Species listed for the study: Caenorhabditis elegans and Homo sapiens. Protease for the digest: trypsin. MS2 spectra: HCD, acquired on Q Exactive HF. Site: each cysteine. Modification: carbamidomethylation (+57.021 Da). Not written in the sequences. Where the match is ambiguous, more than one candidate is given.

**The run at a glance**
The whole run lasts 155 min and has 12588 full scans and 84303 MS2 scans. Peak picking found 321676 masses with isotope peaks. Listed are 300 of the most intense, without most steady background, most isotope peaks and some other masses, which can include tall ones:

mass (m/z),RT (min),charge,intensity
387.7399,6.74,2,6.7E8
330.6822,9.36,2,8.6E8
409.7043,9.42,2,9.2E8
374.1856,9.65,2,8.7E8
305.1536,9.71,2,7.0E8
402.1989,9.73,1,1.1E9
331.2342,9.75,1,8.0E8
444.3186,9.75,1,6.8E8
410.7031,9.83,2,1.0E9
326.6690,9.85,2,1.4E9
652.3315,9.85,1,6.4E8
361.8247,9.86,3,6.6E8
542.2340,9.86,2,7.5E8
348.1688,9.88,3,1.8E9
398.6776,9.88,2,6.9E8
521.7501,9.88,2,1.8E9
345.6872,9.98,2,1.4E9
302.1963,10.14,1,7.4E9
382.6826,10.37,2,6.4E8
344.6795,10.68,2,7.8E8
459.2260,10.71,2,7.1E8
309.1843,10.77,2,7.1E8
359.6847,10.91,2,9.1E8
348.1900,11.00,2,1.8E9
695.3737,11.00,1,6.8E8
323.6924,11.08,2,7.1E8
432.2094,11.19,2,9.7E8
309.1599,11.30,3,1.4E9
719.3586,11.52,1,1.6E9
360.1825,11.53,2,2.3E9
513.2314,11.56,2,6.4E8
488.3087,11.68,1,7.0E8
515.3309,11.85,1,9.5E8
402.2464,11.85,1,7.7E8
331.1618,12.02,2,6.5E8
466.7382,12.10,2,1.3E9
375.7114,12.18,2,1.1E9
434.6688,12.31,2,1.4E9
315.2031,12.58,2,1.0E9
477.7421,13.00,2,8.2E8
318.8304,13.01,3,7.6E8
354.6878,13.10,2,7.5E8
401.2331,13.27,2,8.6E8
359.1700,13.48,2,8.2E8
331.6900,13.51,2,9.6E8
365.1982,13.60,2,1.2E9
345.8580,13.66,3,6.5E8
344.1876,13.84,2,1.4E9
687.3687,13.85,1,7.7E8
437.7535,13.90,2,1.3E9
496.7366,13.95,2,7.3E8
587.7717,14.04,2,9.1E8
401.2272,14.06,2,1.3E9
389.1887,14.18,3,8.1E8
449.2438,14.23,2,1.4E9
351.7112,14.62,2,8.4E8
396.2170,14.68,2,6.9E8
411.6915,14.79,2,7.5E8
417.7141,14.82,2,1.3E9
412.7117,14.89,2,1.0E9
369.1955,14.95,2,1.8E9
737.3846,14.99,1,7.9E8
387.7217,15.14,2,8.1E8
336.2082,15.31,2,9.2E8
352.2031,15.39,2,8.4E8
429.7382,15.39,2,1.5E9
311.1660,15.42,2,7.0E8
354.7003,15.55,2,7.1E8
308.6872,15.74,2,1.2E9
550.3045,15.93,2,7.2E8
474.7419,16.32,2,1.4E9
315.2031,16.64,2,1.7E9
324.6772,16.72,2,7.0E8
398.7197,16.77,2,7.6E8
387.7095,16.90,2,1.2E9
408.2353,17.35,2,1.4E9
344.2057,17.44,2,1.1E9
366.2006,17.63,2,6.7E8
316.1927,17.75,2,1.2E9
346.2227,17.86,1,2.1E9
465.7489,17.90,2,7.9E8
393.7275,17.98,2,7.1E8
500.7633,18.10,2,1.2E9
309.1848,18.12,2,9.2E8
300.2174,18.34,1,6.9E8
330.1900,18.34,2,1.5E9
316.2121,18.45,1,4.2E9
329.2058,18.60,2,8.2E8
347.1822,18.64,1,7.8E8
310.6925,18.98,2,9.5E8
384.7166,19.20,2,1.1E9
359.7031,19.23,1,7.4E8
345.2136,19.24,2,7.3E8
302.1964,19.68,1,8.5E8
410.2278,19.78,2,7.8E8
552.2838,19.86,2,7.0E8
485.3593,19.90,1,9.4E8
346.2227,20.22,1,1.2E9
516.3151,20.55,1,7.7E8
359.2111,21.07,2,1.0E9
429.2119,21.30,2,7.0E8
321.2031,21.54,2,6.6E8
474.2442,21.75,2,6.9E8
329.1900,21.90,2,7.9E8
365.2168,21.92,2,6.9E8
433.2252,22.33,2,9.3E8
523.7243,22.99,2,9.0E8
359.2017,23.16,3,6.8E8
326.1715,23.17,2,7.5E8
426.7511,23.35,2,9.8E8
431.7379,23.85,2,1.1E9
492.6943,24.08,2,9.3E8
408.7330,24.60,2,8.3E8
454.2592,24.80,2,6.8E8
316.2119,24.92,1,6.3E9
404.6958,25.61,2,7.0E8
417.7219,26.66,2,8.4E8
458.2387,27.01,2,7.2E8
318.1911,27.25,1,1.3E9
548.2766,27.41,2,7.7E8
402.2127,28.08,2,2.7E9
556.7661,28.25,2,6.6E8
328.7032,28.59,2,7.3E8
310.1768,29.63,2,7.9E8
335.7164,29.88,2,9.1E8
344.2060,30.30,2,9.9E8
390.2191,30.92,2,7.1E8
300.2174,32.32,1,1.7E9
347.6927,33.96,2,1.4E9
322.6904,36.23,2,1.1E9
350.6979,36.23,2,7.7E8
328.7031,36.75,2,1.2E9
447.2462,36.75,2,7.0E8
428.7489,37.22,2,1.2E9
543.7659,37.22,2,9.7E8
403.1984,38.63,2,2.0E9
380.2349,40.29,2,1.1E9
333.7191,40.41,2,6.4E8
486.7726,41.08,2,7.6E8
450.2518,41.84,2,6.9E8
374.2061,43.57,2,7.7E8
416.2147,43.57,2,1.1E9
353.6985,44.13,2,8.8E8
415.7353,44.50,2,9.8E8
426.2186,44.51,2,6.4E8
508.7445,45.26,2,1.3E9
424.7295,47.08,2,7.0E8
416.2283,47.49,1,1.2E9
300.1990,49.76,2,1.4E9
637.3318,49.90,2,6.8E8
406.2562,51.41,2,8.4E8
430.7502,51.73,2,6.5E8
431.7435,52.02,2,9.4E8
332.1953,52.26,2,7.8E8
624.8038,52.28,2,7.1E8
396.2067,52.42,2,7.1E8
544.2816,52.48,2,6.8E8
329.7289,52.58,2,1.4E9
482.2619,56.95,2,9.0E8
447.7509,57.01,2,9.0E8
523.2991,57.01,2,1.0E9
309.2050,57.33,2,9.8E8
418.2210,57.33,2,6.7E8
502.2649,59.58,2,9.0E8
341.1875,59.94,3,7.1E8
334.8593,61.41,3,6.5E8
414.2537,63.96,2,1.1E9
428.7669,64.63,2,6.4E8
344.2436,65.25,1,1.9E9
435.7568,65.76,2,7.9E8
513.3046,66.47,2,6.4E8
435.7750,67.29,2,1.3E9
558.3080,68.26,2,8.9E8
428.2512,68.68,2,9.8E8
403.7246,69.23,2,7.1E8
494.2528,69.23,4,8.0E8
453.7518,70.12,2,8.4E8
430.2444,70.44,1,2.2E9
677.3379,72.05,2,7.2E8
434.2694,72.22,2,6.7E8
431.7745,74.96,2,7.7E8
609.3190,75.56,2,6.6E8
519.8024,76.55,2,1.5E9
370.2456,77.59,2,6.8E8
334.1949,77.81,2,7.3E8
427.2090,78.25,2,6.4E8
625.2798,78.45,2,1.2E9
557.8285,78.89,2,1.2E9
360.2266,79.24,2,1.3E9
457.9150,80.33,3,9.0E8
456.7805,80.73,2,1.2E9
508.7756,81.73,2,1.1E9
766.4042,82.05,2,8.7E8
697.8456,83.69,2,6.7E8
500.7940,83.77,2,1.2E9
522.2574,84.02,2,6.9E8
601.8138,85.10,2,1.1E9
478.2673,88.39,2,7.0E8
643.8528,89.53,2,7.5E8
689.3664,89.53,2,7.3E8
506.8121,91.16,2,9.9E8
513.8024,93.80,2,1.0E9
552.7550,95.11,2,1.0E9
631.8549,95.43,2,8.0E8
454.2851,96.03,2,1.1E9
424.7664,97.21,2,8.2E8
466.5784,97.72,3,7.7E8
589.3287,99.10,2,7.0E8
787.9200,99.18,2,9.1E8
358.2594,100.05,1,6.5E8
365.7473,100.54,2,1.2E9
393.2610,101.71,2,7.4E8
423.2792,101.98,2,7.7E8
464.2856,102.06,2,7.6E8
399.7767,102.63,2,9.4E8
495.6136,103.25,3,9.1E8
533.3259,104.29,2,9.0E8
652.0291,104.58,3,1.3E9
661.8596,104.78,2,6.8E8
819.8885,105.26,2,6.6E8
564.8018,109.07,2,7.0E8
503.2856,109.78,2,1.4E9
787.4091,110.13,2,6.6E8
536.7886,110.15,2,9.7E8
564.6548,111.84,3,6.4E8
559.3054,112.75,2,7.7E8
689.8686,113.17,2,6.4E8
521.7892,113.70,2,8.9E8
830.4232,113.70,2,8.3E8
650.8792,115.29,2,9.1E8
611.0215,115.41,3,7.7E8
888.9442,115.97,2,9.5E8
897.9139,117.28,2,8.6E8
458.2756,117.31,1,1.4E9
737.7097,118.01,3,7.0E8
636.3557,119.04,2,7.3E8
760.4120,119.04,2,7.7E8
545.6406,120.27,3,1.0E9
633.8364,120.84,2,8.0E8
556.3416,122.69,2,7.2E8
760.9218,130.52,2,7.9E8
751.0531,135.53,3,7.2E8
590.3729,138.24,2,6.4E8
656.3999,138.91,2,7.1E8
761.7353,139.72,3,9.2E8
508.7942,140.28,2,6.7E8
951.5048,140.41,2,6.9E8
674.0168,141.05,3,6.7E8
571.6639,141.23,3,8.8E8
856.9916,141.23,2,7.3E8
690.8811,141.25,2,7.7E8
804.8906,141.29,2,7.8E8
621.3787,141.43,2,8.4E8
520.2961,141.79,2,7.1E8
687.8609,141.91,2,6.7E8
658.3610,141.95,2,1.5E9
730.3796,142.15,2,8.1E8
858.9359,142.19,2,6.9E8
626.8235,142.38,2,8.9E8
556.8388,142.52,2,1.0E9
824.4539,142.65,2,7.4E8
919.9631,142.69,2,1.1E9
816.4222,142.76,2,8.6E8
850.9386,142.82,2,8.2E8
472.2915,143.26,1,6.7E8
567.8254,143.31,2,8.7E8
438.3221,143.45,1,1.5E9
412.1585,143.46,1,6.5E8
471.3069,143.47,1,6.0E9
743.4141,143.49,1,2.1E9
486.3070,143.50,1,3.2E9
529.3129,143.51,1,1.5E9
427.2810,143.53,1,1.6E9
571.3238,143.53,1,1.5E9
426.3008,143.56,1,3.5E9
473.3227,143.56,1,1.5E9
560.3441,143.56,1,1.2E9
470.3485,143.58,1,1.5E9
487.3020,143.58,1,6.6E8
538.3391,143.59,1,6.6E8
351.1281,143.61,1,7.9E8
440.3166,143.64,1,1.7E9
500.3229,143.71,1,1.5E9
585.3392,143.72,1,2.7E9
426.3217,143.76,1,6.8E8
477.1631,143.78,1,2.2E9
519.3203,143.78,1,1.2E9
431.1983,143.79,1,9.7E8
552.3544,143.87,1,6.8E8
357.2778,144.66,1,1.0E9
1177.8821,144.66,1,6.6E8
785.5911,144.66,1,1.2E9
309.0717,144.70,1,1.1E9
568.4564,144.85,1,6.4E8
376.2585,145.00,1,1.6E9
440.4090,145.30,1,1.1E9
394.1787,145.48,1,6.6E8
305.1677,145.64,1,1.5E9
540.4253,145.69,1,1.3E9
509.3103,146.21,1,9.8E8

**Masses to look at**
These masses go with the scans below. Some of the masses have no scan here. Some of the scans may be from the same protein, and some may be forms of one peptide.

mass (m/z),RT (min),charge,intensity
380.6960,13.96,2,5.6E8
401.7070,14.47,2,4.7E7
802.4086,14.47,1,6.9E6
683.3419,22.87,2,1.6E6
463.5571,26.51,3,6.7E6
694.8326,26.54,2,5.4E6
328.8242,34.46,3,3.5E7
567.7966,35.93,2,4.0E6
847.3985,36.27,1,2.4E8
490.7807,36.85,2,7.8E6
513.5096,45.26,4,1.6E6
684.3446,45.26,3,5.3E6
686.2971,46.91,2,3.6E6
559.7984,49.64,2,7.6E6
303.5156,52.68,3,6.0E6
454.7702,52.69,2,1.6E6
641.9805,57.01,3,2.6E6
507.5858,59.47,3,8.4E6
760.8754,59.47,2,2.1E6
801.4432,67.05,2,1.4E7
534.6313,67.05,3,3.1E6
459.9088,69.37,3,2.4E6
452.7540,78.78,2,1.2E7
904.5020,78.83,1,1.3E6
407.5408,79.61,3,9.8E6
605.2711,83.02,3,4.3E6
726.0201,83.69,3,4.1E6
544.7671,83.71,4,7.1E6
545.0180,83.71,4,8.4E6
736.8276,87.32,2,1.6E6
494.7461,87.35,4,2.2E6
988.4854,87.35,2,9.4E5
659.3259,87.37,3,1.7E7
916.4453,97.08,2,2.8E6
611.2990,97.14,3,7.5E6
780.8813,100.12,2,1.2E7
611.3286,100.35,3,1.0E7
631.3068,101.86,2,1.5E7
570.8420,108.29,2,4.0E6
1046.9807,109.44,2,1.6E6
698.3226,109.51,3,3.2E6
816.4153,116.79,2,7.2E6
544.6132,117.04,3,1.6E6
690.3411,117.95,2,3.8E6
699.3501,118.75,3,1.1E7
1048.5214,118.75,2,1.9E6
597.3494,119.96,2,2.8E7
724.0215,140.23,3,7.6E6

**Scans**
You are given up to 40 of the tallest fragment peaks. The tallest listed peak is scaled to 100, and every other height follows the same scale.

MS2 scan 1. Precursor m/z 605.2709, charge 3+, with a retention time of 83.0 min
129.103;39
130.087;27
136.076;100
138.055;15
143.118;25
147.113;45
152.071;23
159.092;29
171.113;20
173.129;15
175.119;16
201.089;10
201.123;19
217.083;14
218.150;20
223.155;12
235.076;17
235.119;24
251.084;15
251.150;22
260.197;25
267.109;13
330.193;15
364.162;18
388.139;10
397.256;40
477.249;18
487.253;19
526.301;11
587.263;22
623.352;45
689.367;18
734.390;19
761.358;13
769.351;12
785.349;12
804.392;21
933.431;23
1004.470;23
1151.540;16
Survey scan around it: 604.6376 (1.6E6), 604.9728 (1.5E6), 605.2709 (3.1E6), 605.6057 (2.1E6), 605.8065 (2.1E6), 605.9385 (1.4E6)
Candidate peptides:
* VAM[Oxidation]SEEFAEDYEHLK (prob. 0.99)
Peaks accounted for:
y1-H2O: 129.10
y1-NH3: 130.09
imm(Y): 136.08
a2: 143.12
y1: 147.11
b2: 171.11
internal AE: 201.09
internal SE: 217.08
internal HL-CO: 223.16
internal M[Oxidation]S: 235.08
internal HL: 251.15
y2: 260.20
internal EH: 267.11
y3: 397.26
y4: 526.30
y5: 689.37
y6: 804.39
y7: 933.43
y8: 1004.47
y9: 1151.54

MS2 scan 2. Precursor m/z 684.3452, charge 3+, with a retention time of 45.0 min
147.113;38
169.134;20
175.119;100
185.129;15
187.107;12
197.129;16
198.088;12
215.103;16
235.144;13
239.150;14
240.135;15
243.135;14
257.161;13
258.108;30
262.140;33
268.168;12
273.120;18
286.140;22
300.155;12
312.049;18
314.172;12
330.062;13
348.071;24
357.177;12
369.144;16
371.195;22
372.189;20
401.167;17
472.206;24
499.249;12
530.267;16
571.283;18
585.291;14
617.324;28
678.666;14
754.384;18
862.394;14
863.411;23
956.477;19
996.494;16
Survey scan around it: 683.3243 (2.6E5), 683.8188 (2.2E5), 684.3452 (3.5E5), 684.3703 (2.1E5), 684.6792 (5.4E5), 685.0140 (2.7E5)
Candidate peptides:
* KQEQLEAEVNQHGGQIDK (prob. 0.99)
Peaks accounted for:
y1: 147.11
b2-H2O: 239.15
b2-NH3: 240.14
y4-H2O++: 243.14
b2: 257.16
y2: 262.14
y6-H2O++: 300.16
b5++: 314.17
internal QID: 357.18
internal EQL: 371.20
internal QEQL: 499.25
b10++: 585.29
y6: 617.32
prec-NH3+++: 678.67
y7: 754.38
b8: 956.48
y9: 996.49

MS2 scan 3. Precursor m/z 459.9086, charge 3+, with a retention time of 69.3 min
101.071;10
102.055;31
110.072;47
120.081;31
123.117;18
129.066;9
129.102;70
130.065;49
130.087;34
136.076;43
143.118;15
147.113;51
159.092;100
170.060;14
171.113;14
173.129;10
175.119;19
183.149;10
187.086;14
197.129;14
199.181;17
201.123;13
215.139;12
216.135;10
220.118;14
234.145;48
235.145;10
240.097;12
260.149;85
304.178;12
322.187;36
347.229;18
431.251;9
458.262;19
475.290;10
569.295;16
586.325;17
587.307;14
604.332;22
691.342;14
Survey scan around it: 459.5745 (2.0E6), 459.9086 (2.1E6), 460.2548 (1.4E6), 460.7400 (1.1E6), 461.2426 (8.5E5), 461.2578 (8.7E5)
Candidate peptides:
* KLEESWEQLSK isolated at M+1 (prob. 0.99)
Peaks accounted for:
imm(Q): 101.07
imm(E): 102.06
y1-H2O: 129.10
y1-NH3: 130.09
y1: 147.11
imm(W): 159.09
y2-H2O: 216.14
y2: 234.15
y3: 347.23
y4-NH3: 458.26
y4: 475.29
b5-H2O: 569.30
y5-H2O: 586.33
b5: 587.31
y5: 604.33

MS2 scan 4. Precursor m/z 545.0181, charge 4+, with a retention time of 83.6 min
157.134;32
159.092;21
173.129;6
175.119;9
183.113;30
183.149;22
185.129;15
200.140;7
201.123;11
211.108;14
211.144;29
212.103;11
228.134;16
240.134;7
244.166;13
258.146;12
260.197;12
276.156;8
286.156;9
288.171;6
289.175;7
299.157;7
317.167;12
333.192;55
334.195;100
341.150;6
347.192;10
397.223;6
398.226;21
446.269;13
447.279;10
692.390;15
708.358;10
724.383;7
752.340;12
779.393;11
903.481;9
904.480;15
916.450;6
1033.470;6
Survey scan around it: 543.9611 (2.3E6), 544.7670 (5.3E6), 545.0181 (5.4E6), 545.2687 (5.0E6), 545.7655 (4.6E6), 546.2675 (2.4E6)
Candidate peptides:
* LNPNEHVDNLNHAFDVAEK isolated at M+1 (prob. 0.90)
Peaks accounted for:
a2: 200.14
b2-NH3: 211.11
b2: 228.13
y2-H2O: 258.15
y2: 276.16
y3: 347.19
y6: 708.36
y7: 779.39
y8: 916.45
b9: 1033.47

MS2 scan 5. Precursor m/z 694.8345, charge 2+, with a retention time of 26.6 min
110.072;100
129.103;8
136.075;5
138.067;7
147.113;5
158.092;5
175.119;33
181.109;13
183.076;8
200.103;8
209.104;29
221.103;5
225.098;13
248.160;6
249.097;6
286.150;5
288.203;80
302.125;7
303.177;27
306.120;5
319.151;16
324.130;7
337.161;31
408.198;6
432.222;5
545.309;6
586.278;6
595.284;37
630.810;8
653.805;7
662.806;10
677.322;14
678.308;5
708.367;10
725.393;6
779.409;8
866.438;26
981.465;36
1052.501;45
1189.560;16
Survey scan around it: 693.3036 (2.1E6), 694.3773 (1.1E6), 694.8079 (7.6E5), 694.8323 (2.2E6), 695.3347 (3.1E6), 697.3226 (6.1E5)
Candidate peptides:
* AQHADSAYIEQR (prob. 0.99)
Peaks accounted for:
imm(H): 110.07
imm(Y): 136.08
y1-NH3: 158.09
y1: 175.12
internal HA-CO: 181.11
b2-NH3: 183.08
b2: 200.10
internal HA: 209.10
y2-NH3: 286.15
y2: 303.18
b3-H2O: 319.15
internal HAD: 324.13
b3: 337.16
b4: 408.20
y3: 432.22
y4: 545.31
y10-H2O++: 586.28
y10++: 595.28
y5: 708.37
y6: 779.41
y7: 866.44
y8: 981.47
y9: 1052.50
y10: 1189.56

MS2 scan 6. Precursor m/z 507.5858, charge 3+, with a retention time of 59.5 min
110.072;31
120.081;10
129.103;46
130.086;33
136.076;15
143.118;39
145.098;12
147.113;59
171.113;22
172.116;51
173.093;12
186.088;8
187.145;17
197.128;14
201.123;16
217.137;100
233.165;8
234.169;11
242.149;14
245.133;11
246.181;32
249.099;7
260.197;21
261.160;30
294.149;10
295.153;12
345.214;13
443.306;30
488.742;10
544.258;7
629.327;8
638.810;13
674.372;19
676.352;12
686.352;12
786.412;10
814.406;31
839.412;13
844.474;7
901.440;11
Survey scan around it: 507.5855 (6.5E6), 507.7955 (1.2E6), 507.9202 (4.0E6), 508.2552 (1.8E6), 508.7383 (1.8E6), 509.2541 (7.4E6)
Candidate peptides:
* MITAQHYASEEIK (prob. 0.99)
Peaks accounted for:
imm(H): 110.07
y1-H2O: 129.10
y1-NH3: 130.09
imm(Y): 136.08
internal TA-CO: 145.10
y1: 147.11
internal TA: 173.09
a2: 217.14
b2: 245.13
y2: 260.20
y8++: 488.74
y9-NH3++: 544.26
y11++: 638.81
y6: 676.35
y12-H2O++: 686.35
y7: 839.41

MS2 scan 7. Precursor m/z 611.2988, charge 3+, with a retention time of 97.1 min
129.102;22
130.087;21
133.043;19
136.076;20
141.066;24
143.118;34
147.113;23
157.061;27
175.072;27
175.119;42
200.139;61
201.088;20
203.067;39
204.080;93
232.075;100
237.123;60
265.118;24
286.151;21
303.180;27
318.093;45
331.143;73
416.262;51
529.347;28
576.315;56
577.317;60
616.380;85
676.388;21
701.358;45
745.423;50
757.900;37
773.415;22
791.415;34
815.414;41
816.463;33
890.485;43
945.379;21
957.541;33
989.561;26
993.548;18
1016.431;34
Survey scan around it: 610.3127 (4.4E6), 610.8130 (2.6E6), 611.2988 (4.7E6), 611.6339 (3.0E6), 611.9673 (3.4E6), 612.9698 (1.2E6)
Candidate peptides:
* SDDLGRDEGAAESLLQR (prob. 0.99)
Peaks accounted for:
a2: 175.07
y1: 175.12
internal AE: 201.09
b2: 203.07
y2-NH3: 286.15
y2: 303.18
b3: 318.09
y3: 416.26
y4: 529.35
y5: 616.38
y13++: 701.36
y6: 745.42
y14++: 757.90
y15++: 815.41
y7: 816.46
b10: 1016.43

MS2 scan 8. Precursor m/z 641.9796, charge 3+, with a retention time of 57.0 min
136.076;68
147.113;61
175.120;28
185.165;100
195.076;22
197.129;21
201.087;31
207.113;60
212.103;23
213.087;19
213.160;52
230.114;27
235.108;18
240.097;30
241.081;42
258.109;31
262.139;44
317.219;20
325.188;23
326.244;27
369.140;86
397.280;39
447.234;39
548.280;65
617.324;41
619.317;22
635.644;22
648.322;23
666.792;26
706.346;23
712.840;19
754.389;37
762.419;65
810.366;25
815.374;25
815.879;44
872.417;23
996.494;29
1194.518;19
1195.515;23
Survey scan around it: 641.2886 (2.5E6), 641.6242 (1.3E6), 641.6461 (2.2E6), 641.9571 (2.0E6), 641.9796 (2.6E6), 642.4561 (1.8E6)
Candidate peptides:
* QEQLEAEVNQHGGQIDK isolated at M+1 (prob. 0.99)
Peaks accounted for:
y1: 147.11
internal EA: 201.09
a2: 230.11
b2-H2O: 240.10
b2-NH3: 241.08
b2: 258.11
y2: 262.14
b3-NH3: 369.14
y10++: 548.28
y6: 617.32
prec-H2O+++: 635.64
y12++: 648.32
y13++: 712.84
y7: 754.39
b7-H2O: 810.37
y9: 996.49

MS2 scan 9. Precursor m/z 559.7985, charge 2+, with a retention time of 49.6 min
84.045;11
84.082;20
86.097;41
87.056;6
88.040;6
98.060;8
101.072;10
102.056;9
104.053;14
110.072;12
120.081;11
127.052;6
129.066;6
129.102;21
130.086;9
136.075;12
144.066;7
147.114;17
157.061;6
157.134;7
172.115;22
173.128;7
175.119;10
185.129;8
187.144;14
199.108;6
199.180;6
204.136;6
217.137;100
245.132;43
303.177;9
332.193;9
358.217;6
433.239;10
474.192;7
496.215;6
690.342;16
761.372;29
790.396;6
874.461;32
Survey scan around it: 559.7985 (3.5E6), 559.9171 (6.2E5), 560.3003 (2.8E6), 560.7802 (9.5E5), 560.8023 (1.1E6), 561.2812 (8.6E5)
Candidate peptides:
* MLLAEQTQGK (prob. 0.99)
Peaks accounted for:
imm(E-H2O): 84.05
imm(K-NH3): 84.08
imm(L/I): 86.10
imm(Q): 101.07
imm(E): 102.06
imm(M): 104.05
y1-H2O: 129.10
y1-NH3: 130.09
y1: 147.11
internal LA-CO: 157.13
internal LA: 185.13
y2: 204.14
a2: 217.14
b2: 245.13
y3: 332.19
b3: 358.22
y4: 433.24
y6: 690.34
y7: 761.37
y8: 874.46

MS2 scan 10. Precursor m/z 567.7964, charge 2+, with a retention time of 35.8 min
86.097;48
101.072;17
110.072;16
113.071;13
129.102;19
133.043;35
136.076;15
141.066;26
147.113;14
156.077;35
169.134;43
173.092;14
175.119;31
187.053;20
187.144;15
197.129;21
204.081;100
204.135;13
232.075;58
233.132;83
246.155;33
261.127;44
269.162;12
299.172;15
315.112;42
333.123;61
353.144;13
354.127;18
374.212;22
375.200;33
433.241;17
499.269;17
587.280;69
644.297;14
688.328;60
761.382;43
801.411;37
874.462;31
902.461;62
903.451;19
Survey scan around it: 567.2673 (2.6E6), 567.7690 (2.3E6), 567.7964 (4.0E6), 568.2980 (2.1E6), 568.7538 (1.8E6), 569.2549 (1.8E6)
Compared with scan 9, this peptide measures about 16.00 Da heavier. Shared peaks include that scan's y1, y2, y4, y7 and y8. Moved by the same mass: that scan's b2 to 261.13, b3 to 374.21.
Candidate peptides:
* M[Oxidation]LLAEQTQGK (prob. 0.99)
Peaks accounted for:
imm(L/I): 86.10
imm(Q): 101.07
y1-H2O: 129.10
y1: 147.11
b2-CH4SO: 197.13
y2: 204.14
a2: 233.13
b2: 261.13
b3: 374.21
y4: 433.24
y7: 761.38
y8: 874.46
Probably mixed in: CATITPDEAR (2+, m/z 567.27): y1 175.12, b2 232.08, y2 246.16, b3 333.12, y3 375.20, y5 587.28, y6 688.33, y7 801.41, y8 902.46

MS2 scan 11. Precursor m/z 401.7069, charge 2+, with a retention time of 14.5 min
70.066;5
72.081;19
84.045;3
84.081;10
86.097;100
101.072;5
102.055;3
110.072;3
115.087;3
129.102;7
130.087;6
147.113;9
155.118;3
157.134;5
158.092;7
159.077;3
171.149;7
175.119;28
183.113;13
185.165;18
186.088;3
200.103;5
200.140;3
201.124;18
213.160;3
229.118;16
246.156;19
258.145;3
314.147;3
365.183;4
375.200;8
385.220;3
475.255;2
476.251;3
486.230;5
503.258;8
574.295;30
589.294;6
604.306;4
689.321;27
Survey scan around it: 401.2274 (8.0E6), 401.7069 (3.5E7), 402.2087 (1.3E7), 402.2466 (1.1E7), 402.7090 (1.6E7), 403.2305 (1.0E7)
Candidate peptides:
* LDAQEAR (prob. 0.99)
Peaks accounted for:
imm(E-H2O): 84.05
imm(L/I): 86.10
imm(Q): 101.07
imm(E): 102.06
y1-NH3: 158.09
y1: 175.12
internal AQ: 200.10
a2: 201.12
b2: 229.12
y2: 246.16
y3: 375.20
y4-NH3: 486.23
y4: 503.26
y5: 574.30
y6: 689.32

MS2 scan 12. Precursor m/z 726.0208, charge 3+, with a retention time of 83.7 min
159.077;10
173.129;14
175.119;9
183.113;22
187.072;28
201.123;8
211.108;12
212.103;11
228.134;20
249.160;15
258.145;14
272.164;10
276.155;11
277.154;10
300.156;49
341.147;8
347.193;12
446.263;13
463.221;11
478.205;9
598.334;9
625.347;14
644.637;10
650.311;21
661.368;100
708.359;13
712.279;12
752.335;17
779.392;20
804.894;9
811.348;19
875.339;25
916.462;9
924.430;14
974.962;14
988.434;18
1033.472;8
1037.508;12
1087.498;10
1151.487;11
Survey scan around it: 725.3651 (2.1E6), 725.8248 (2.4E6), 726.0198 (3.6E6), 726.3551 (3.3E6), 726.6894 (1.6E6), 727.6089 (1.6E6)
Candidate peptides:
* LNPNEHVDNLNHAFDVAEK (prob. 0.99)
Peaks accounted for:
b2-NH3: 211.11
b2: 228.13
y2-H2O: 258.15
y2: 276.16
internal PNE: 341.15
y3: 347.19
y4: 446.26
internal PNEH: 478.21
y17+++: 650.31
y6: 708.36
y7: 779.39
y14++: 804.89
y8: 916.46
y17++: 974.96
b9: 1033.47
Probably mixed in: DALYIYSEM[Oxidation]SDK (2+, m/z 725.83): b2 187.07, b3 300.16, b4 463.22, y6 712.28, y8 988.43, y9 1151.49

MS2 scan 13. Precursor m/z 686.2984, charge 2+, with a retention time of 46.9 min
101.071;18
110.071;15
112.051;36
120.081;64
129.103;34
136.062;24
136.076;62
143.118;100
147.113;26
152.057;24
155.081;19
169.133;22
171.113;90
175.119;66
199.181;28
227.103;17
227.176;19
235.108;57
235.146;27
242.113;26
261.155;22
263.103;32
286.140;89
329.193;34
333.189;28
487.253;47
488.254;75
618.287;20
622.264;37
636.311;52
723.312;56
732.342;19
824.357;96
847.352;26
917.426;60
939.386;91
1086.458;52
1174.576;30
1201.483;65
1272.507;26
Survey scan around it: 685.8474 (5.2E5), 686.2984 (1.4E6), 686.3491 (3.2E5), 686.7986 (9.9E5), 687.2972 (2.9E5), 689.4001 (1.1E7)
Candidate peptides:
* VADFDTTCESAR (prob. 0.99)
Peaks accounted for:
imm(F): 120.08
a2: 143.12
b2: 171.11
y1: 175.12
internal DF-CO: 235.11
internal DF: 263.10
b3: 286.14
y3: 333.19
y5: 622.26
y6: 723.31
y7: 824.36
y8: 939.39
y9: 1086.46
y10: 1201.48
y11: 1272.51

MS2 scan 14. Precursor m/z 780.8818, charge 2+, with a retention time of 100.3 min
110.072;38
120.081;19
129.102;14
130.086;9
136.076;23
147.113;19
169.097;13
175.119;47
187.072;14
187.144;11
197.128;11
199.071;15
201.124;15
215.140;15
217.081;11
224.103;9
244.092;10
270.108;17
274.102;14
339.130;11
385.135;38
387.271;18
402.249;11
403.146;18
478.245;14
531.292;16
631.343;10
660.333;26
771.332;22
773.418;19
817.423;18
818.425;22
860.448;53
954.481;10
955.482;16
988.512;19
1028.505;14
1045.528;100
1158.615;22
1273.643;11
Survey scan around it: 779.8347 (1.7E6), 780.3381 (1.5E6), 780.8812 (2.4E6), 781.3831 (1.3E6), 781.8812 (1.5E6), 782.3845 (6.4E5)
Candidate peptides:
* ESADLGQSIEENLR (prob. 0.99)
Peaks accounted for:
y1: 175.12
internal AD: 187.07
b2-H2O: 199.07
internal SI: 201.12
b2: 217.08
internal EN: 244.09
b3-H2O: 270.11
internal SAD: 274.10
b4-H2O: 385.14
y3: 402.25
b4: 403.15
y4: 531.29
y5: 660.33
y6: 773.42
y7: 860.45
y8: 988.51
y9-NH3: 1028.51
y9: 1045.53
y10: 1158.62
y11: 1273.64

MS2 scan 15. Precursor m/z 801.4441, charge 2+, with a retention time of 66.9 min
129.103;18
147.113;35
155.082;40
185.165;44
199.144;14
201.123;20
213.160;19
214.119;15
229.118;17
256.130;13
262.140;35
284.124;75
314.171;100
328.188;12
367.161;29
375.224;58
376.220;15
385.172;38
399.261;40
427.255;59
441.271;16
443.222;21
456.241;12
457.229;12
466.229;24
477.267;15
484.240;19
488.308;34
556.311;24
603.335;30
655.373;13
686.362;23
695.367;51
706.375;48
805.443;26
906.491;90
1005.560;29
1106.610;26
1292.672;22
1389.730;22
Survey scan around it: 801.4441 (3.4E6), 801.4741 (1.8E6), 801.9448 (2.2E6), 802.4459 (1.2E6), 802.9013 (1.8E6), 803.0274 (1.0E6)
Candidate peptides:
* IVPGETVTVTQTTQK (prob. 0.99)
Peaks accounted for:
y1-H2O: 129.10
y1: 147.11
a2: 185.17
b2: 213.16
internal PGE: 284.12
y3: 376.22
internal PGET: 385.17
y4: 477.27
internal PGETV: 484.24
y13-H2O++: 686.36
y13++: 695.37
y6: 706.38
y7: 805.44
y8: 906.49
y9: 1005.56
y10: 1106.61
y12: 1292.67
y13: 1389.73

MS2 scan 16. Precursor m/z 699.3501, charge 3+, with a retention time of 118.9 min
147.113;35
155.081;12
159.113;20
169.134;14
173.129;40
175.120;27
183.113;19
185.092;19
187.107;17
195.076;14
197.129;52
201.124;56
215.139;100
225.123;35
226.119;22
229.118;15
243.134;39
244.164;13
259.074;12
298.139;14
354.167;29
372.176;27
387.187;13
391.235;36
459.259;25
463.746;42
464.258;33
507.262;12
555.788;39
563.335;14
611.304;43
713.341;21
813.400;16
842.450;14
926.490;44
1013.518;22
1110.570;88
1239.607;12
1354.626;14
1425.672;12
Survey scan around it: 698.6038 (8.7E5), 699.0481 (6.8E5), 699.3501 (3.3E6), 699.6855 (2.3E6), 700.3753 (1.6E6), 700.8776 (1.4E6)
Candidate peptides:
* EIEVSLADEPSPEHVAAFR (prob. 0.99)
Peaks accounted for:
internal VS-CO: 159.11
internal SL-CO: 173.13
y1: 175.12
internal SL-H2O: 183.11
internal PS: 185.09
internal VS: 187.11
internal SL: 201.12
a2: 215.14
b2-H2O: 225.12
internal EV: 229.12
b2: 243.13
b3-H2O: 354.17
b3: 372.18
internal SLAD: 387.19
y8++: 463.75
y4: 464.26
y9++: 507.26
y10++: 555.79
y5: 563.34
y11-H2O++: 611.30
y13++: 713.34
y15++: 813.40
y8: 926.49
y9: 1013.52
y10: 1110.57
y11: 1239.61
y12: 1354.63
y13: 1425.67

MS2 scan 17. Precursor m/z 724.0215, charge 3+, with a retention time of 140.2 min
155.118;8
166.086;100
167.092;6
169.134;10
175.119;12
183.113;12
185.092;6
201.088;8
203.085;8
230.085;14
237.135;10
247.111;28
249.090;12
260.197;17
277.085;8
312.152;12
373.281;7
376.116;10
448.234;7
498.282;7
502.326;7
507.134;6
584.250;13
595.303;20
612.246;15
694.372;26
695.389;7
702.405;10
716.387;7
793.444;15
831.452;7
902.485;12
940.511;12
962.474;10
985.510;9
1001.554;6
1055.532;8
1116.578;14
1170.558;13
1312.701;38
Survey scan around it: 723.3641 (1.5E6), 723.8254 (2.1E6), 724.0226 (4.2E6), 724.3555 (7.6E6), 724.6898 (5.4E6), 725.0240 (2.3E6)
Candidate peptides:
* VM[Oxidation]MEDVHPVDVAEAEELLK (prob. 0.99)
Peaks accounted for:
b2-CH4SO: 183.11
b2: 247.11
y2: 260.20
y3: 373.28
internal MED: 376.12
y4: 502.33
y6: 702.41
y13-H2O++: 716.39
y7: 831.45
y8: 902.49
y17++: 962.47
y9: 1001.55
y10: 1116.58
y12: 1312.70

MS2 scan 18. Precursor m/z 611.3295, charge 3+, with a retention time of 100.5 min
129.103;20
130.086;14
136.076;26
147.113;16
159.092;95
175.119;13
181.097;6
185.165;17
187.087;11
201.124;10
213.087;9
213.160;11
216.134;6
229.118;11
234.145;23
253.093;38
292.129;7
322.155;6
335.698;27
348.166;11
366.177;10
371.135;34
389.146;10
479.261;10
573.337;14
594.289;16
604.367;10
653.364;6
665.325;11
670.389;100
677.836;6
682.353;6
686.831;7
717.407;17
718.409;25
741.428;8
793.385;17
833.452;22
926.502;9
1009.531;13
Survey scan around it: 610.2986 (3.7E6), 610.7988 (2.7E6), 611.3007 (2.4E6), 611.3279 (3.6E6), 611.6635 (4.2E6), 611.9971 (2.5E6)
Candidate peptides:
* HDLLDAQINAHGSLLSK (prob. 0.99)
Peaks accounted for:
y1-H2O: 129.10
y1-NH3: 130.09
y1: 147.11
y2-H2O: 216.13
y2: 234.15
b2: 253.09
b3-H2O: 348.17
b3: 366.18
b4: 479.26
b5: 594.29
y6: 604.37
b6: 665.33
b13++: 686.83
y7: 741.43
b7: 793.39
y9: 926.50

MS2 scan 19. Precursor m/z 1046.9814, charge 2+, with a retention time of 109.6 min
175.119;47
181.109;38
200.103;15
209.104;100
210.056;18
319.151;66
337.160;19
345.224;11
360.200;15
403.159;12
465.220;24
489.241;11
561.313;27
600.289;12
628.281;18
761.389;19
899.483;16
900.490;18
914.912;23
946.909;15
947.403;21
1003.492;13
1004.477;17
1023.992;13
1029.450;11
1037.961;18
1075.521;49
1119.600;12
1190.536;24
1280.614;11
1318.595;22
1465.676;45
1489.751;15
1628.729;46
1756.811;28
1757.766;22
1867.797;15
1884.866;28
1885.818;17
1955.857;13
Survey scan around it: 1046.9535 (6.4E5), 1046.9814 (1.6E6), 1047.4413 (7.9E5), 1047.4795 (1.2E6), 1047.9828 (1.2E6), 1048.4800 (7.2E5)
Candidate peptides:
* HAQQYFQDANEAESWIR (prob. 0.99)
Peaks accounted for:
y1: 175.12
a2: 181.11
internal AQ: 200.10
b2: 209.10
b3-H2O: 319.15
b3: 337.16
internal ESW: 403.16
b4: 465.22
y4: 561.31
a5: 600.29
b5: 628.28
y6: 761.39
y8: 1004.48
prec-H2O++: 1037.96
y9: 1075.52
y10: 1190.54
y11: 1318.60
y12: 1465.68
y13: 1628.73
y14: 1756.81
y15-NH3: 1867.80
y15: 1884.87
y16: 1955.86

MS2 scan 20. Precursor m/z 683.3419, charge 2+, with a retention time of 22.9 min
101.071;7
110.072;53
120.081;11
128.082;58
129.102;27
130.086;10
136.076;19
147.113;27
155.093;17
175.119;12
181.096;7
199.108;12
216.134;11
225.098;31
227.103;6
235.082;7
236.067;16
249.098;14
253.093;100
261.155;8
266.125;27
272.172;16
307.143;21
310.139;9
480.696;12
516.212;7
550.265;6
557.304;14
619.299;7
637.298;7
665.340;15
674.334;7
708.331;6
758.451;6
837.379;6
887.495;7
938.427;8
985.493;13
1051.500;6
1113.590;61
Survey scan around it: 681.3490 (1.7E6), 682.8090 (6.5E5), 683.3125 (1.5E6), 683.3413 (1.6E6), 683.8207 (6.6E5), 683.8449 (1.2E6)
Candidate peptides:
* DHPEEAAAIERK (prob. 0.90)
Peaks accounted for:
imm(H): 110.07
y1-H2O: 129.10
y1-NH3: 130.09
y1: 147.11
internal PE-CO: 199.11
a2: 225.10
internal PE: 227.10
b2-H2O: 235.08
b2: 253.09
y10++: 557.30
prec-H2O++: 674.33
y7: 758.45
y8: 887.50
y10: 1113.59

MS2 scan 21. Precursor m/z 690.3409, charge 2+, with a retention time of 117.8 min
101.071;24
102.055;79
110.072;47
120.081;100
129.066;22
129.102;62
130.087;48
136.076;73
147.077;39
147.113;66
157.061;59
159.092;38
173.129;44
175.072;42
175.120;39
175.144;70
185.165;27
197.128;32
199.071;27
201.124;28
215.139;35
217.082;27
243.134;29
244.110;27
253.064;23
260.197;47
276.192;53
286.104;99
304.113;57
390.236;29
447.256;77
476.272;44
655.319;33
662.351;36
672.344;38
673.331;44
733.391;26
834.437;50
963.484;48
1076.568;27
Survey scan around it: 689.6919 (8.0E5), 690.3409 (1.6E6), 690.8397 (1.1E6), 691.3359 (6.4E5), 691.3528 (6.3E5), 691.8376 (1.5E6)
Candidate peptides:
* SSELETAWSELK (prob. 0.99)
Peaks accounted for:
imm(E): 102.06
y1-H2O: 129.10
y1-NH3: 130.09
a2: 147.08
y1: 147.11
b2-H2O: 157.06
imm(W): 159.09
b2: 175.07
y2: 260.20
b3-H2O: 286.10
b3: 304.11
y4: 476.27
y5: 662.35
y6: 733.39
y7: 834.44
y8: 963.48
y9: 1076.57

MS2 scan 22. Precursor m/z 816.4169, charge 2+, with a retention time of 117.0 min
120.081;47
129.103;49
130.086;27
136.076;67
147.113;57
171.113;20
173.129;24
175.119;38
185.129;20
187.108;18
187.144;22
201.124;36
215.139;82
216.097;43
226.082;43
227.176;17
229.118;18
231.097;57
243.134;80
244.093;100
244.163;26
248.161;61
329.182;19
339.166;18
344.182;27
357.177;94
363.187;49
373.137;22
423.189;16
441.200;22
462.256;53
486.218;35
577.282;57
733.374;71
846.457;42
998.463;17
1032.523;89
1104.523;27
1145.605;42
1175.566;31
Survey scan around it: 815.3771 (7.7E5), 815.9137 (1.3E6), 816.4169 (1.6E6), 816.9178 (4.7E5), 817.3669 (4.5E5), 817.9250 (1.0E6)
Candidate peptides:
* LENELGELGVDVDTK isolated at M+1 (prob. 0.90)
Peaks accounted for:
y1-H2O: 129.10
y1-NH3: 130.09
y1: 147.11
internal LG: 171.11
a2: 215.14
internal EN-CO: 216.10
internal EN-H2O: 226.08
b2: 243.13
internal EN: 244.09
y2: 248.16
a3: 329.18
b3-H2O: 339.17
b3: 357.18
y3: 363.19
internal ENE: 373.14
y4: 462.26
b4: 486.22
y5: 577.28
y7: 733.37
y8: 846.46
y10: 1032.52
y11: 1145.61

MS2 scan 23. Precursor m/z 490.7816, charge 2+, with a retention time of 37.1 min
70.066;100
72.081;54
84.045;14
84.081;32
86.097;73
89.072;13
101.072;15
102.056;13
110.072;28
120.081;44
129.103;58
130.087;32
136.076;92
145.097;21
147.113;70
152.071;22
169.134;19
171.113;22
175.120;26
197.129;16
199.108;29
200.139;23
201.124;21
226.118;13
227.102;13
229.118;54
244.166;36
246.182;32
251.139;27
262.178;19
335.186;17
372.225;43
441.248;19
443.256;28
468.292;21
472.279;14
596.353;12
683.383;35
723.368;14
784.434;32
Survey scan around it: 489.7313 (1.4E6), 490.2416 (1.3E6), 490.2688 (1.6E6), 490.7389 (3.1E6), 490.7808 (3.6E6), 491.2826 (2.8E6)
Candidate peptides:
* VPTSGAPPVR (prob. 0.99)
Peaks accounted for:
imm(P): 70.07
imm(V): 72.08
a2: 169.13
y1: 175.12
b2: 197.13
internal GAP: 226.12
y9++: 441.25
y4: 468.29
y6: 596.35
y7: 683.38
y8: 784.43

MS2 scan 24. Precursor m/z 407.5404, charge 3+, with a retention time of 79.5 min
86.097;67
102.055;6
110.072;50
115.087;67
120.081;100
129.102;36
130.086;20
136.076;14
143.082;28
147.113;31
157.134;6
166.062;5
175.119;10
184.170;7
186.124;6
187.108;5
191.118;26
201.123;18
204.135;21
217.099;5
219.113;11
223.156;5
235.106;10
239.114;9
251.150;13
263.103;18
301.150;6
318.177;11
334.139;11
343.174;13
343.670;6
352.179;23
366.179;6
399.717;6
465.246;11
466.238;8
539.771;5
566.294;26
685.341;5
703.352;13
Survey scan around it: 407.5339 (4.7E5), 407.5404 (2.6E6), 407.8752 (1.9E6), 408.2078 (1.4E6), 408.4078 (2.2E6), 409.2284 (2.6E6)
Candidate peptides:
* AAFDLHTFNGK (prob. 0.99)
Peaks accounted for:
imm(L/I): 86.10
imm(H): 110.07
a2: 115.09
imm(F): 120.08
y1-H2O: 129.10
y1-NH3: 130.09
b2: 143.08
y1: 147.11
y2-H2O: 186.12
y2-NH3: 187.11
internal AF-CO: 191.12
y2: 204.14
internal AF: 219.11
internal LH-CO: 223.16
internal FD-CO: 235.11
internal HT: 239.11
internal LH: 251.15
internal FD: 263.10
y3-NH3: 301.15
y3: 318.18
internal AFD: 334.14
y6-H2O++: 343.17
y6-NH3++: 343.67
y6++: 352.18
internal DLH: 366.18
y7-H2O++: 399.72
y4: 465.25
y8++: 466.24
y9++: 539.77
y5: 566.29
y6-H2O: 685.34
y6: 703.35

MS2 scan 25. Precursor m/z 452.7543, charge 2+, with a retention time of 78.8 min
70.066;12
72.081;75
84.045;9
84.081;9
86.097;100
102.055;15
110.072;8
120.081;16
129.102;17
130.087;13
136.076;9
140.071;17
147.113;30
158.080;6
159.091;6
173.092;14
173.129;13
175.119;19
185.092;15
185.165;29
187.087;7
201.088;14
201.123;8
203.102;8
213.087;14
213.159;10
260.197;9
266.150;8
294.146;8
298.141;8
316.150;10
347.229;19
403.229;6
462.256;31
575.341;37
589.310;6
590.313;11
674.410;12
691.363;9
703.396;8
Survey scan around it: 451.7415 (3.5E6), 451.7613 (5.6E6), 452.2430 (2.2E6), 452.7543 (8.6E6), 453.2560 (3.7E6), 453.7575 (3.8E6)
Candidate peptides:
* ETVLDSLK (prob. 0.99)
Peaks accounted for:
imm(V): 72.08
imm(E-H2O): 84.05
imm(K-NH3): 84.08
imm(L/I): 86.10
a1: 102.06
y1-H2O: 129.10
y1-NH3: 130.09
y1: 147.11
internal TV-CO: 173.13
internal VL-CO: 185.17
internal TV: 201.12
a2: 203.10
b2-H2O: 213.09
internal VL: 213.16
y2: 260.20
internal LDS-H2O: 298.14
internal LDS: 316.15
y3: 347.23
y4: 462.26
y5: 575.34
y6: 674.41

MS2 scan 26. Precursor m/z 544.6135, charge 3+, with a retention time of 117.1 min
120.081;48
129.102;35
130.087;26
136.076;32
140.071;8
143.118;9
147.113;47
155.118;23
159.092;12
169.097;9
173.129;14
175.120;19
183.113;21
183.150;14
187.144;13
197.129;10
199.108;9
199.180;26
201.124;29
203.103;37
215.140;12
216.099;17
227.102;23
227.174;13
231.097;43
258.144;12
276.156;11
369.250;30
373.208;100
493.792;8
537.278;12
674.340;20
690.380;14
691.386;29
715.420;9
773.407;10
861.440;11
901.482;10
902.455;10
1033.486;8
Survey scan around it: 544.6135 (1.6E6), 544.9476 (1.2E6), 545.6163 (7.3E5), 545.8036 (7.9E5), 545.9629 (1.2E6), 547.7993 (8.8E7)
Candidate peptides:
* TELLAAMEVHTFNR (prob. 0.99)
Peaks accounted for:
imm(F): 120.08
y1: 175.12
a2: 203.10
b2: 231.10
internal LLAA: 369.25
y4: 537.28
y5: 674.34
y6: 773.41
y7: 902.46
y8: 1033.49

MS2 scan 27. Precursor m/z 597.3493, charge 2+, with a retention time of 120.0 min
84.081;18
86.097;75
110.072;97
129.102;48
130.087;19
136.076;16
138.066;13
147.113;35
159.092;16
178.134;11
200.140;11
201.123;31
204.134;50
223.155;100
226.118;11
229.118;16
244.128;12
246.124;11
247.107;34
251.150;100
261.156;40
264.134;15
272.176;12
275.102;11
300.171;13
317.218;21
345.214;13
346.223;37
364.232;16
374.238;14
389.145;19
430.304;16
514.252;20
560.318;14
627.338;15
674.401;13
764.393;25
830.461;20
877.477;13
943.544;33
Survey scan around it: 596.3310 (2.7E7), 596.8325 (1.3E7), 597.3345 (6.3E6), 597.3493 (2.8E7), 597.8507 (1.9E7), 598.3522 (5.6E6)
Candidate peptides:
* HLIGVEDLLGK (prob. 0.99)
Peaks accounted for:
imm(K-NH3): 84.08
imm(L/I): 86.10
imm(H): 110.07
y1-H2O: 129.10
y1-NH3: 130.09
y1: 147.11
internal VE-CO: 201.12
y2: 204.13
a2: 223.16
internal VE: 229.12
b2: 251.15
y3: 317.22
b3-H2O: 346.22
b3: 364.23
y4: 430.30
b7: 764.39
y8: 830.46
b8: 877.48
y9: 943.54

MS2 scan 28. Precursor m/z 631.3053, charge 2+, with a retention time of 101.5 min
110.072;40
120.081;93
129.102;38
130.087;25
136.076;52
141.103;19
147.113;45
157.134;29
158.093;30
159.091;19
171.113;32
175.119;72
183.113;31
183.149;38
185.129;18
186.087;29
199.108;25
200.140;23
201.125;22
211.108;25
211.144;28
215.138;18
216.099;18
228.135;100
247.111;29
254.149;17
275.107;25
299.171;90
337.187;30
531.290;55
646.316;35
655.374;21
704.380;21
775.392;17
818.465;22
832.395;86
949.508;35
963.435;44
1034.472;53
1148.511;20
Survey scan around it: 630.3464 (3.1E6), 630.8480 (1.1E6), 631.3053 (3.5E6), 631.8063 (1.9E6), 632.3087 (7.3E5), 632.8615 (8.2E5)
Candidate peptides:
* INAMWDNLER (prob. 0.99)
Peaks accounted for:
y1-NH3: 158.09
imm(W): 159.09
y1: 175.12
internal NA: 186.09
a2: 200.14
b2-NH3: 211.11
b2: 228.14
b3: 299.17
y4: 531.29
y5: 646.32
y6: 832.40
y7: 963.44
y8: 1034.47
y9: 1148.51

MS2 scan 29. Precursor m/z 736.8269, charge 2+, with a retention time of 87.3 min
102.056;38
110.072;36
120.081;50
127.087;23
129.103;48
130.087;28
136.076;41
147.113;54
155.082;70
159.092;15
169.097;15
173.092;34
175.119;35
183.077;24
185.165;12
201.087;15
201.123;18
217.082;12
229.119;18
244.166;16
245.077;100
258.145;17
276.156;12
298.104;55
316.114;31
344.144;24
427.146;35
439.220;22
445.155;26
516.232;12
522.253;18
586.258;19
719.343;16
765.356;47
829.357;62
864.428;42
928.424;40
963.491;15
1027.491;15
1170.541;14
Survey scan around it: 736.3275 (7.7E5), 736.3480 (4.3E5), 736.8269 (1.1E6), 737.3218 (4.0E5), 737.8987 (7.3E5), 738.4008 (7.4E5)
Candidate peptides:
* EADEVVGWM[Oxidation]YEK isolated at M+1 (prob. 0.95)
Peaks accounted for:
a1: 102.06
y1-H2O: 129.10
y1-NH3: 130.09
imm(Y): 136.08
y1: 147.11
imm(W): 159.09
a2: 173.09
b2-H2O: 183.08
b2: 201.09
internal EV-CO: 201.12
internal DE-CO: 217.08
internal EV: 229.12
internal DE: 245.08
y2-H2O: 258.15
y2: 276.16
b3-H2O: 298.10
b3: 316.11
internal DEV: 344.14
b4-H2O: 427.15
y3: 439.22
b4: 445.16
y4-CH4SO: 522.25
y4: 586.26
y6-CH4SO: 765.36
y6: 829.36
y7-CH4SO: 864.43
y7: 928.42
y8-CH4SO: 963.49
y8: 1027.49

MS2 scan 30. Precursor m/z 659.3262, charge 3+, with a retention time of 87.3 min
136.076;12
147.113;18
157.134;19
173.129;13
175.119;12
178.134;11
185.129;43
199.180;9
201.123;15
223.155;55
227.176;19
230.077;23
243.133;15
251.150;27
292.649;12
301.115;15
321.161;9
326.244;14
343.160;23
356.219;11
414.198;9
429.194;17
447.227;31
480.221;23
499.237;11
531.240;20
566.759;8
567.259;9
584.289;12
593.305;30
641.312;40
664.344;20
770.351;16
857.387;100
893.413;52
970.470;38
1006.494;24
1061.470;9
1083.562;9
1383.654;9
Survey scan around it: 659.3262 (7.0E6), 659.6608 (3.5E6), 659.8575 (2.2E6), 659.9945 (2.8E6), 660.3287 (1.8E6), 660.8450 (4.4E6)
Candidate peptides:
* HINDIANDLISEGHGQSR (prob. 0.99)
Peaks accounted for:
internal IA-CO: 157.13
internal IS-CO: 173.13
y1: 175.12
internal IA: 185.13
internal LI-CO: 199.18
internal IS: 201.12
a2: 223.16
internal LI: 227.18
internal ND: 230.08
b2: 251.15
y5++: 292.65
internal AND: 301.12
y6++: 321.16
internal IND: 343.16
internal NDIA: 414.20
y8++: 429.19
y4: 447.23
b4: 480.22
y5-NH3: 567.26
y5: 584.29
b5: 593.31
y6: 641.31
b6: 664.34
y7: 770.35
y8: 857.39
b8: 893.41
y9: 970.47
b9: 1006.49
y10: 1083.56
y13: 1383.65

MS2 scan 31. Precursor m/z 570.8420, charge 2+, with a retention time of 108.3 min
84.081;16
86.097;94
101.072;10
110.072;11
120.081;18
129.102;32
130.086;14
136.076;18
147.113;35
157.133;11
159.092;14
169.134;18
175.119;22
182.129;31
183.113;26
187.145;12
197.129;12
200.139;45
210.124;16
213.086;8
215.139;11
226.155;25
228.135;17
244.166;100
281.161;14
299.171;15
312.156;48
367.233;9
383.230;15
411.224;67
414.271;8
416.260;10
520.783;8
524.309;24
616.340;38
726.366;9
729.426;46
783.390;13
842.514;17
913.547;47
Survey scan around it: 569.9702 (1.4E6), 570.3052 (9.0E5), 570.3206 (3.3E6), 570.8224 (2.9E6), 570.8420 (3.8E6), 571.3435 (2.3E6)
Candidate peptides:
* QVAIIAELQR (prob. 0.99)
Peaks accounted for:
imm(L/I): 86.10
a1: 101.07
y1: 175.12
a2: 200.14
b2-H2O: 210.12
b2: 228.14
b3-H2O: 281.16
b3: 299.17
y3: 416.26
y5: 616.34
y6: 729.43
y7: 842.51
y8: 913.55

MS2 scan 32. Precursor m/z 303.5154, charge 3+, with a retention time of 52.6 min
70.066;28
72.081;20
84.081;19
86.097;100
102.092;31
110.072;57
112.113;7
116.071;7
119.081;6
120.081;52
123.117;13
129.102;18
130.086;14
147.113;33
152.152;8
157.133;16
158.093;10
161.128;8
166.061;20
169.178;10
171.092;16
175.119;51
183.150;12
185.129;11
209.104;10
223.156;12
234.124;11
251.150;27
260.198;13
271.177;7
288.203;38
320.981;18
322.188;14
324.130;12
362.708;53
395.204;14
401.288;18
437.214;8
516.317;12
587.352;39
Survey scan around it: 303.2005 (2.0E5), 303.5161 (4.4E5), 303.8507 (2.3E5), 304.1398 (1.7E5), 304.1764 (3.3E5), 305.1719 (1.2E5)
Candidate peptides:
* ALHADLLR (prob. 0.99)
Peaks accounted for:
imm(L/I): 86.10
imm(H): 110.07
a2: 157.13
y1-NH3: 158.09
y1: 175.12
b2: 185.13
internal HA: 209.10
internal LH-CO: 223.16
internal LH: 251.15
y2-NH3: 271.18
y2: 288.20
b3: 322.19
internal HAD: 324.13
y6++: 362.71
y3: 401.29
internal LHAD: 437.21
y4: 516.32
y5: 587.35

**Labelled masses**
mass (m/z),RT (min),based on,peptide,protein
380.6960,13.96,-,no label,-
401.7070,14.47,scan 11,LDAQEAR,sma-1
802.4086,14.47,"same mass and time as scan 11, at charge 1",LDAQEAR,sma-1
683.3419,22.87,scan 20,DHPEEAAAIERK,sma-1
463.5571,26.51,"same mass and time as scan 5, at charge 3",AQHADSAYIEQR,sma-1
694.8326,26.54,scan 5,AQHADSAYIEQR,sma-1
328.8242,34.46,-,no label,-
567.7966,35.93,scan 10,M[Oxidation]LLAEQTQGK,sma-1
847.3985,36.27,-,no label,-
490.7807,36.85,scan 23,VPTSGAPPVR,sma-1
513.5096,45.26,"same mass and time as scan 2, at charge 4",KQEQLEAEVNQHGGQIDK,sma-1
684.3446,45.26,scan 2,KQEQLEAEVNQHGGQIDK,sma-1
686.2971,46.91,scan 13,VADFDTTCESAR,sma-1
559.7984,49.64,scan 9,MLLAEQTQGK,sma-1
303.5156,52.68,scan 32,ALHADLLR,sma-1
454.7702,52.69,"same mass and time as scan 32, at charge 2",ALHADLLR,sma-1
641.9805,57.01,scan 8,QEQLEAEVNQHGGQIDK isolated at M+1,sma-1
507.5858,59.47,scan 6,MITAQHYASEEIK,sma-1
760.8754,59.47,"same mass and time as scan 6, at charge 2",MITAQHYASEEIK,sma-1
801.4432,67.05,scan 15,IVPGETVTVTQTTQK,sma-1
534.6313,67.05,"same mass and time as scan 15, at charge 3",IVPGETVTVTQTTQK,sma-1
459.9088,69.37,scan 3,KLEESWEQLSK isolated at M+1,sma-1
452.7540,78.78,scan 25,ETVLDSLK,sma-1
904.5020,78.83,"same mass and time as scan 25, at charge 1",ETVLDSLK,sma-1
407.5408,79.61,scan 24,AAFDLHTFNGK,sma-1
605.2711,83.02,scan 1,VAM[Oxidation]SEEFAEDYEHLK,sma-1
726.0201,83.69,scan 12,LNPNEHVDNLNHAFDVAEK,sma-1
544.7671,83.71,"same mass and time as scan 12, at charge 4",LNPNEHVDNLNHAFDVAEK,sma-1
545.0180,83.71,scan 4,LNPNEHVDNLNHAFDVAEK isolated at M+1,sma-1
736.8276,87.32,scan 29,EADEVVGWM[Oxidation]YEK isolated at M+1,sma-1
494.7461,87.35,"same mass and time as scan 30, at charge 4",HINDIANDLISEGHGQSR,sma-1
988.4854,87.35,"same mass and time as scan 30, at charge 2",HINDIANDLISEGHGQSR,sma-1
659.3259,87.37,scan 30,HINDIANDLISEGHGQSR,sma-1
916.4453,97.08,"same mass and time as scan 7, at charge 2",SDDLGRDEGAAESLLQR,sma-1
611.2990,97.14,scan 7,SDDLGRDEGAAESLLQR,sma-1
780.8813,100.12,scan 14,ESADLGQSIEENLR,sma-1
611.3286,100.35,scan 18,HDLLDAQINAHGSLLSK,sma-1
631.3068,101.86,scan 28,INAMWDNLER,sma-1
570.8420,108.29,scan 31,QVAIIAELQR,sma-1
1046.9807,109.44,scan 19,HAQQYFQDANEAESWIR,sma-1
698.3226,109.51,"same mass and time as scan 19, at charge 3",HAQQYFQDANEAESWIR,sma-1
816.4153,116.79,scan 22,LENELGELGVDVDTK isolated at M+1,nog-1
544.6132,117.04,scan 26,TELLAAMEVHTFNR,sma-1
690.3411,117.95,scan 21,SSELETAWSELK,sma-1
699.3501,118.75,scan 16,EIEVSLADEPSPEHVAAFR,sma-1
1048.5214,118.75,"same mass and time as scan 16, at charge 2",EIEVSLADEPSPEHVAAFR,sma-1
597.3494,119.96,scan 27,HLIGVEDLLGK,sma-1
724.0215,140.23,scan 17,VM[Oxidation]MEDVHPVDVAEAEELLK,sma-1

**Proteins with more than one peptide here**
- Scans 1, 2, 3, 4, 5, 6, 7, 8, 9, 10, 11, 12, 13, 14, 15, 16, 17, 18, 19, 20, 21, 23, 24, 25, 26, 27, 28, 29, 30, 31 and 32: 29 peptides of Spectrin beta chain (sma-1, G5EFW3). These scans cover residues 113-122, 326-344, 508-517, 660-687, 841-857, 865-881, 980-994, 1056-1074, 1094-1111, 1120-1129, 1144-1155, 1202-1213, 1219-1226, 1232-1241, 1261-1279, 1393-1399, 1413-1424, 1458-1469, 1704-1721, 1744-1755, 1883-1911, 2085-2095, 2153-2165, 2507-2520 and 2588-2606 of its 4166 residues.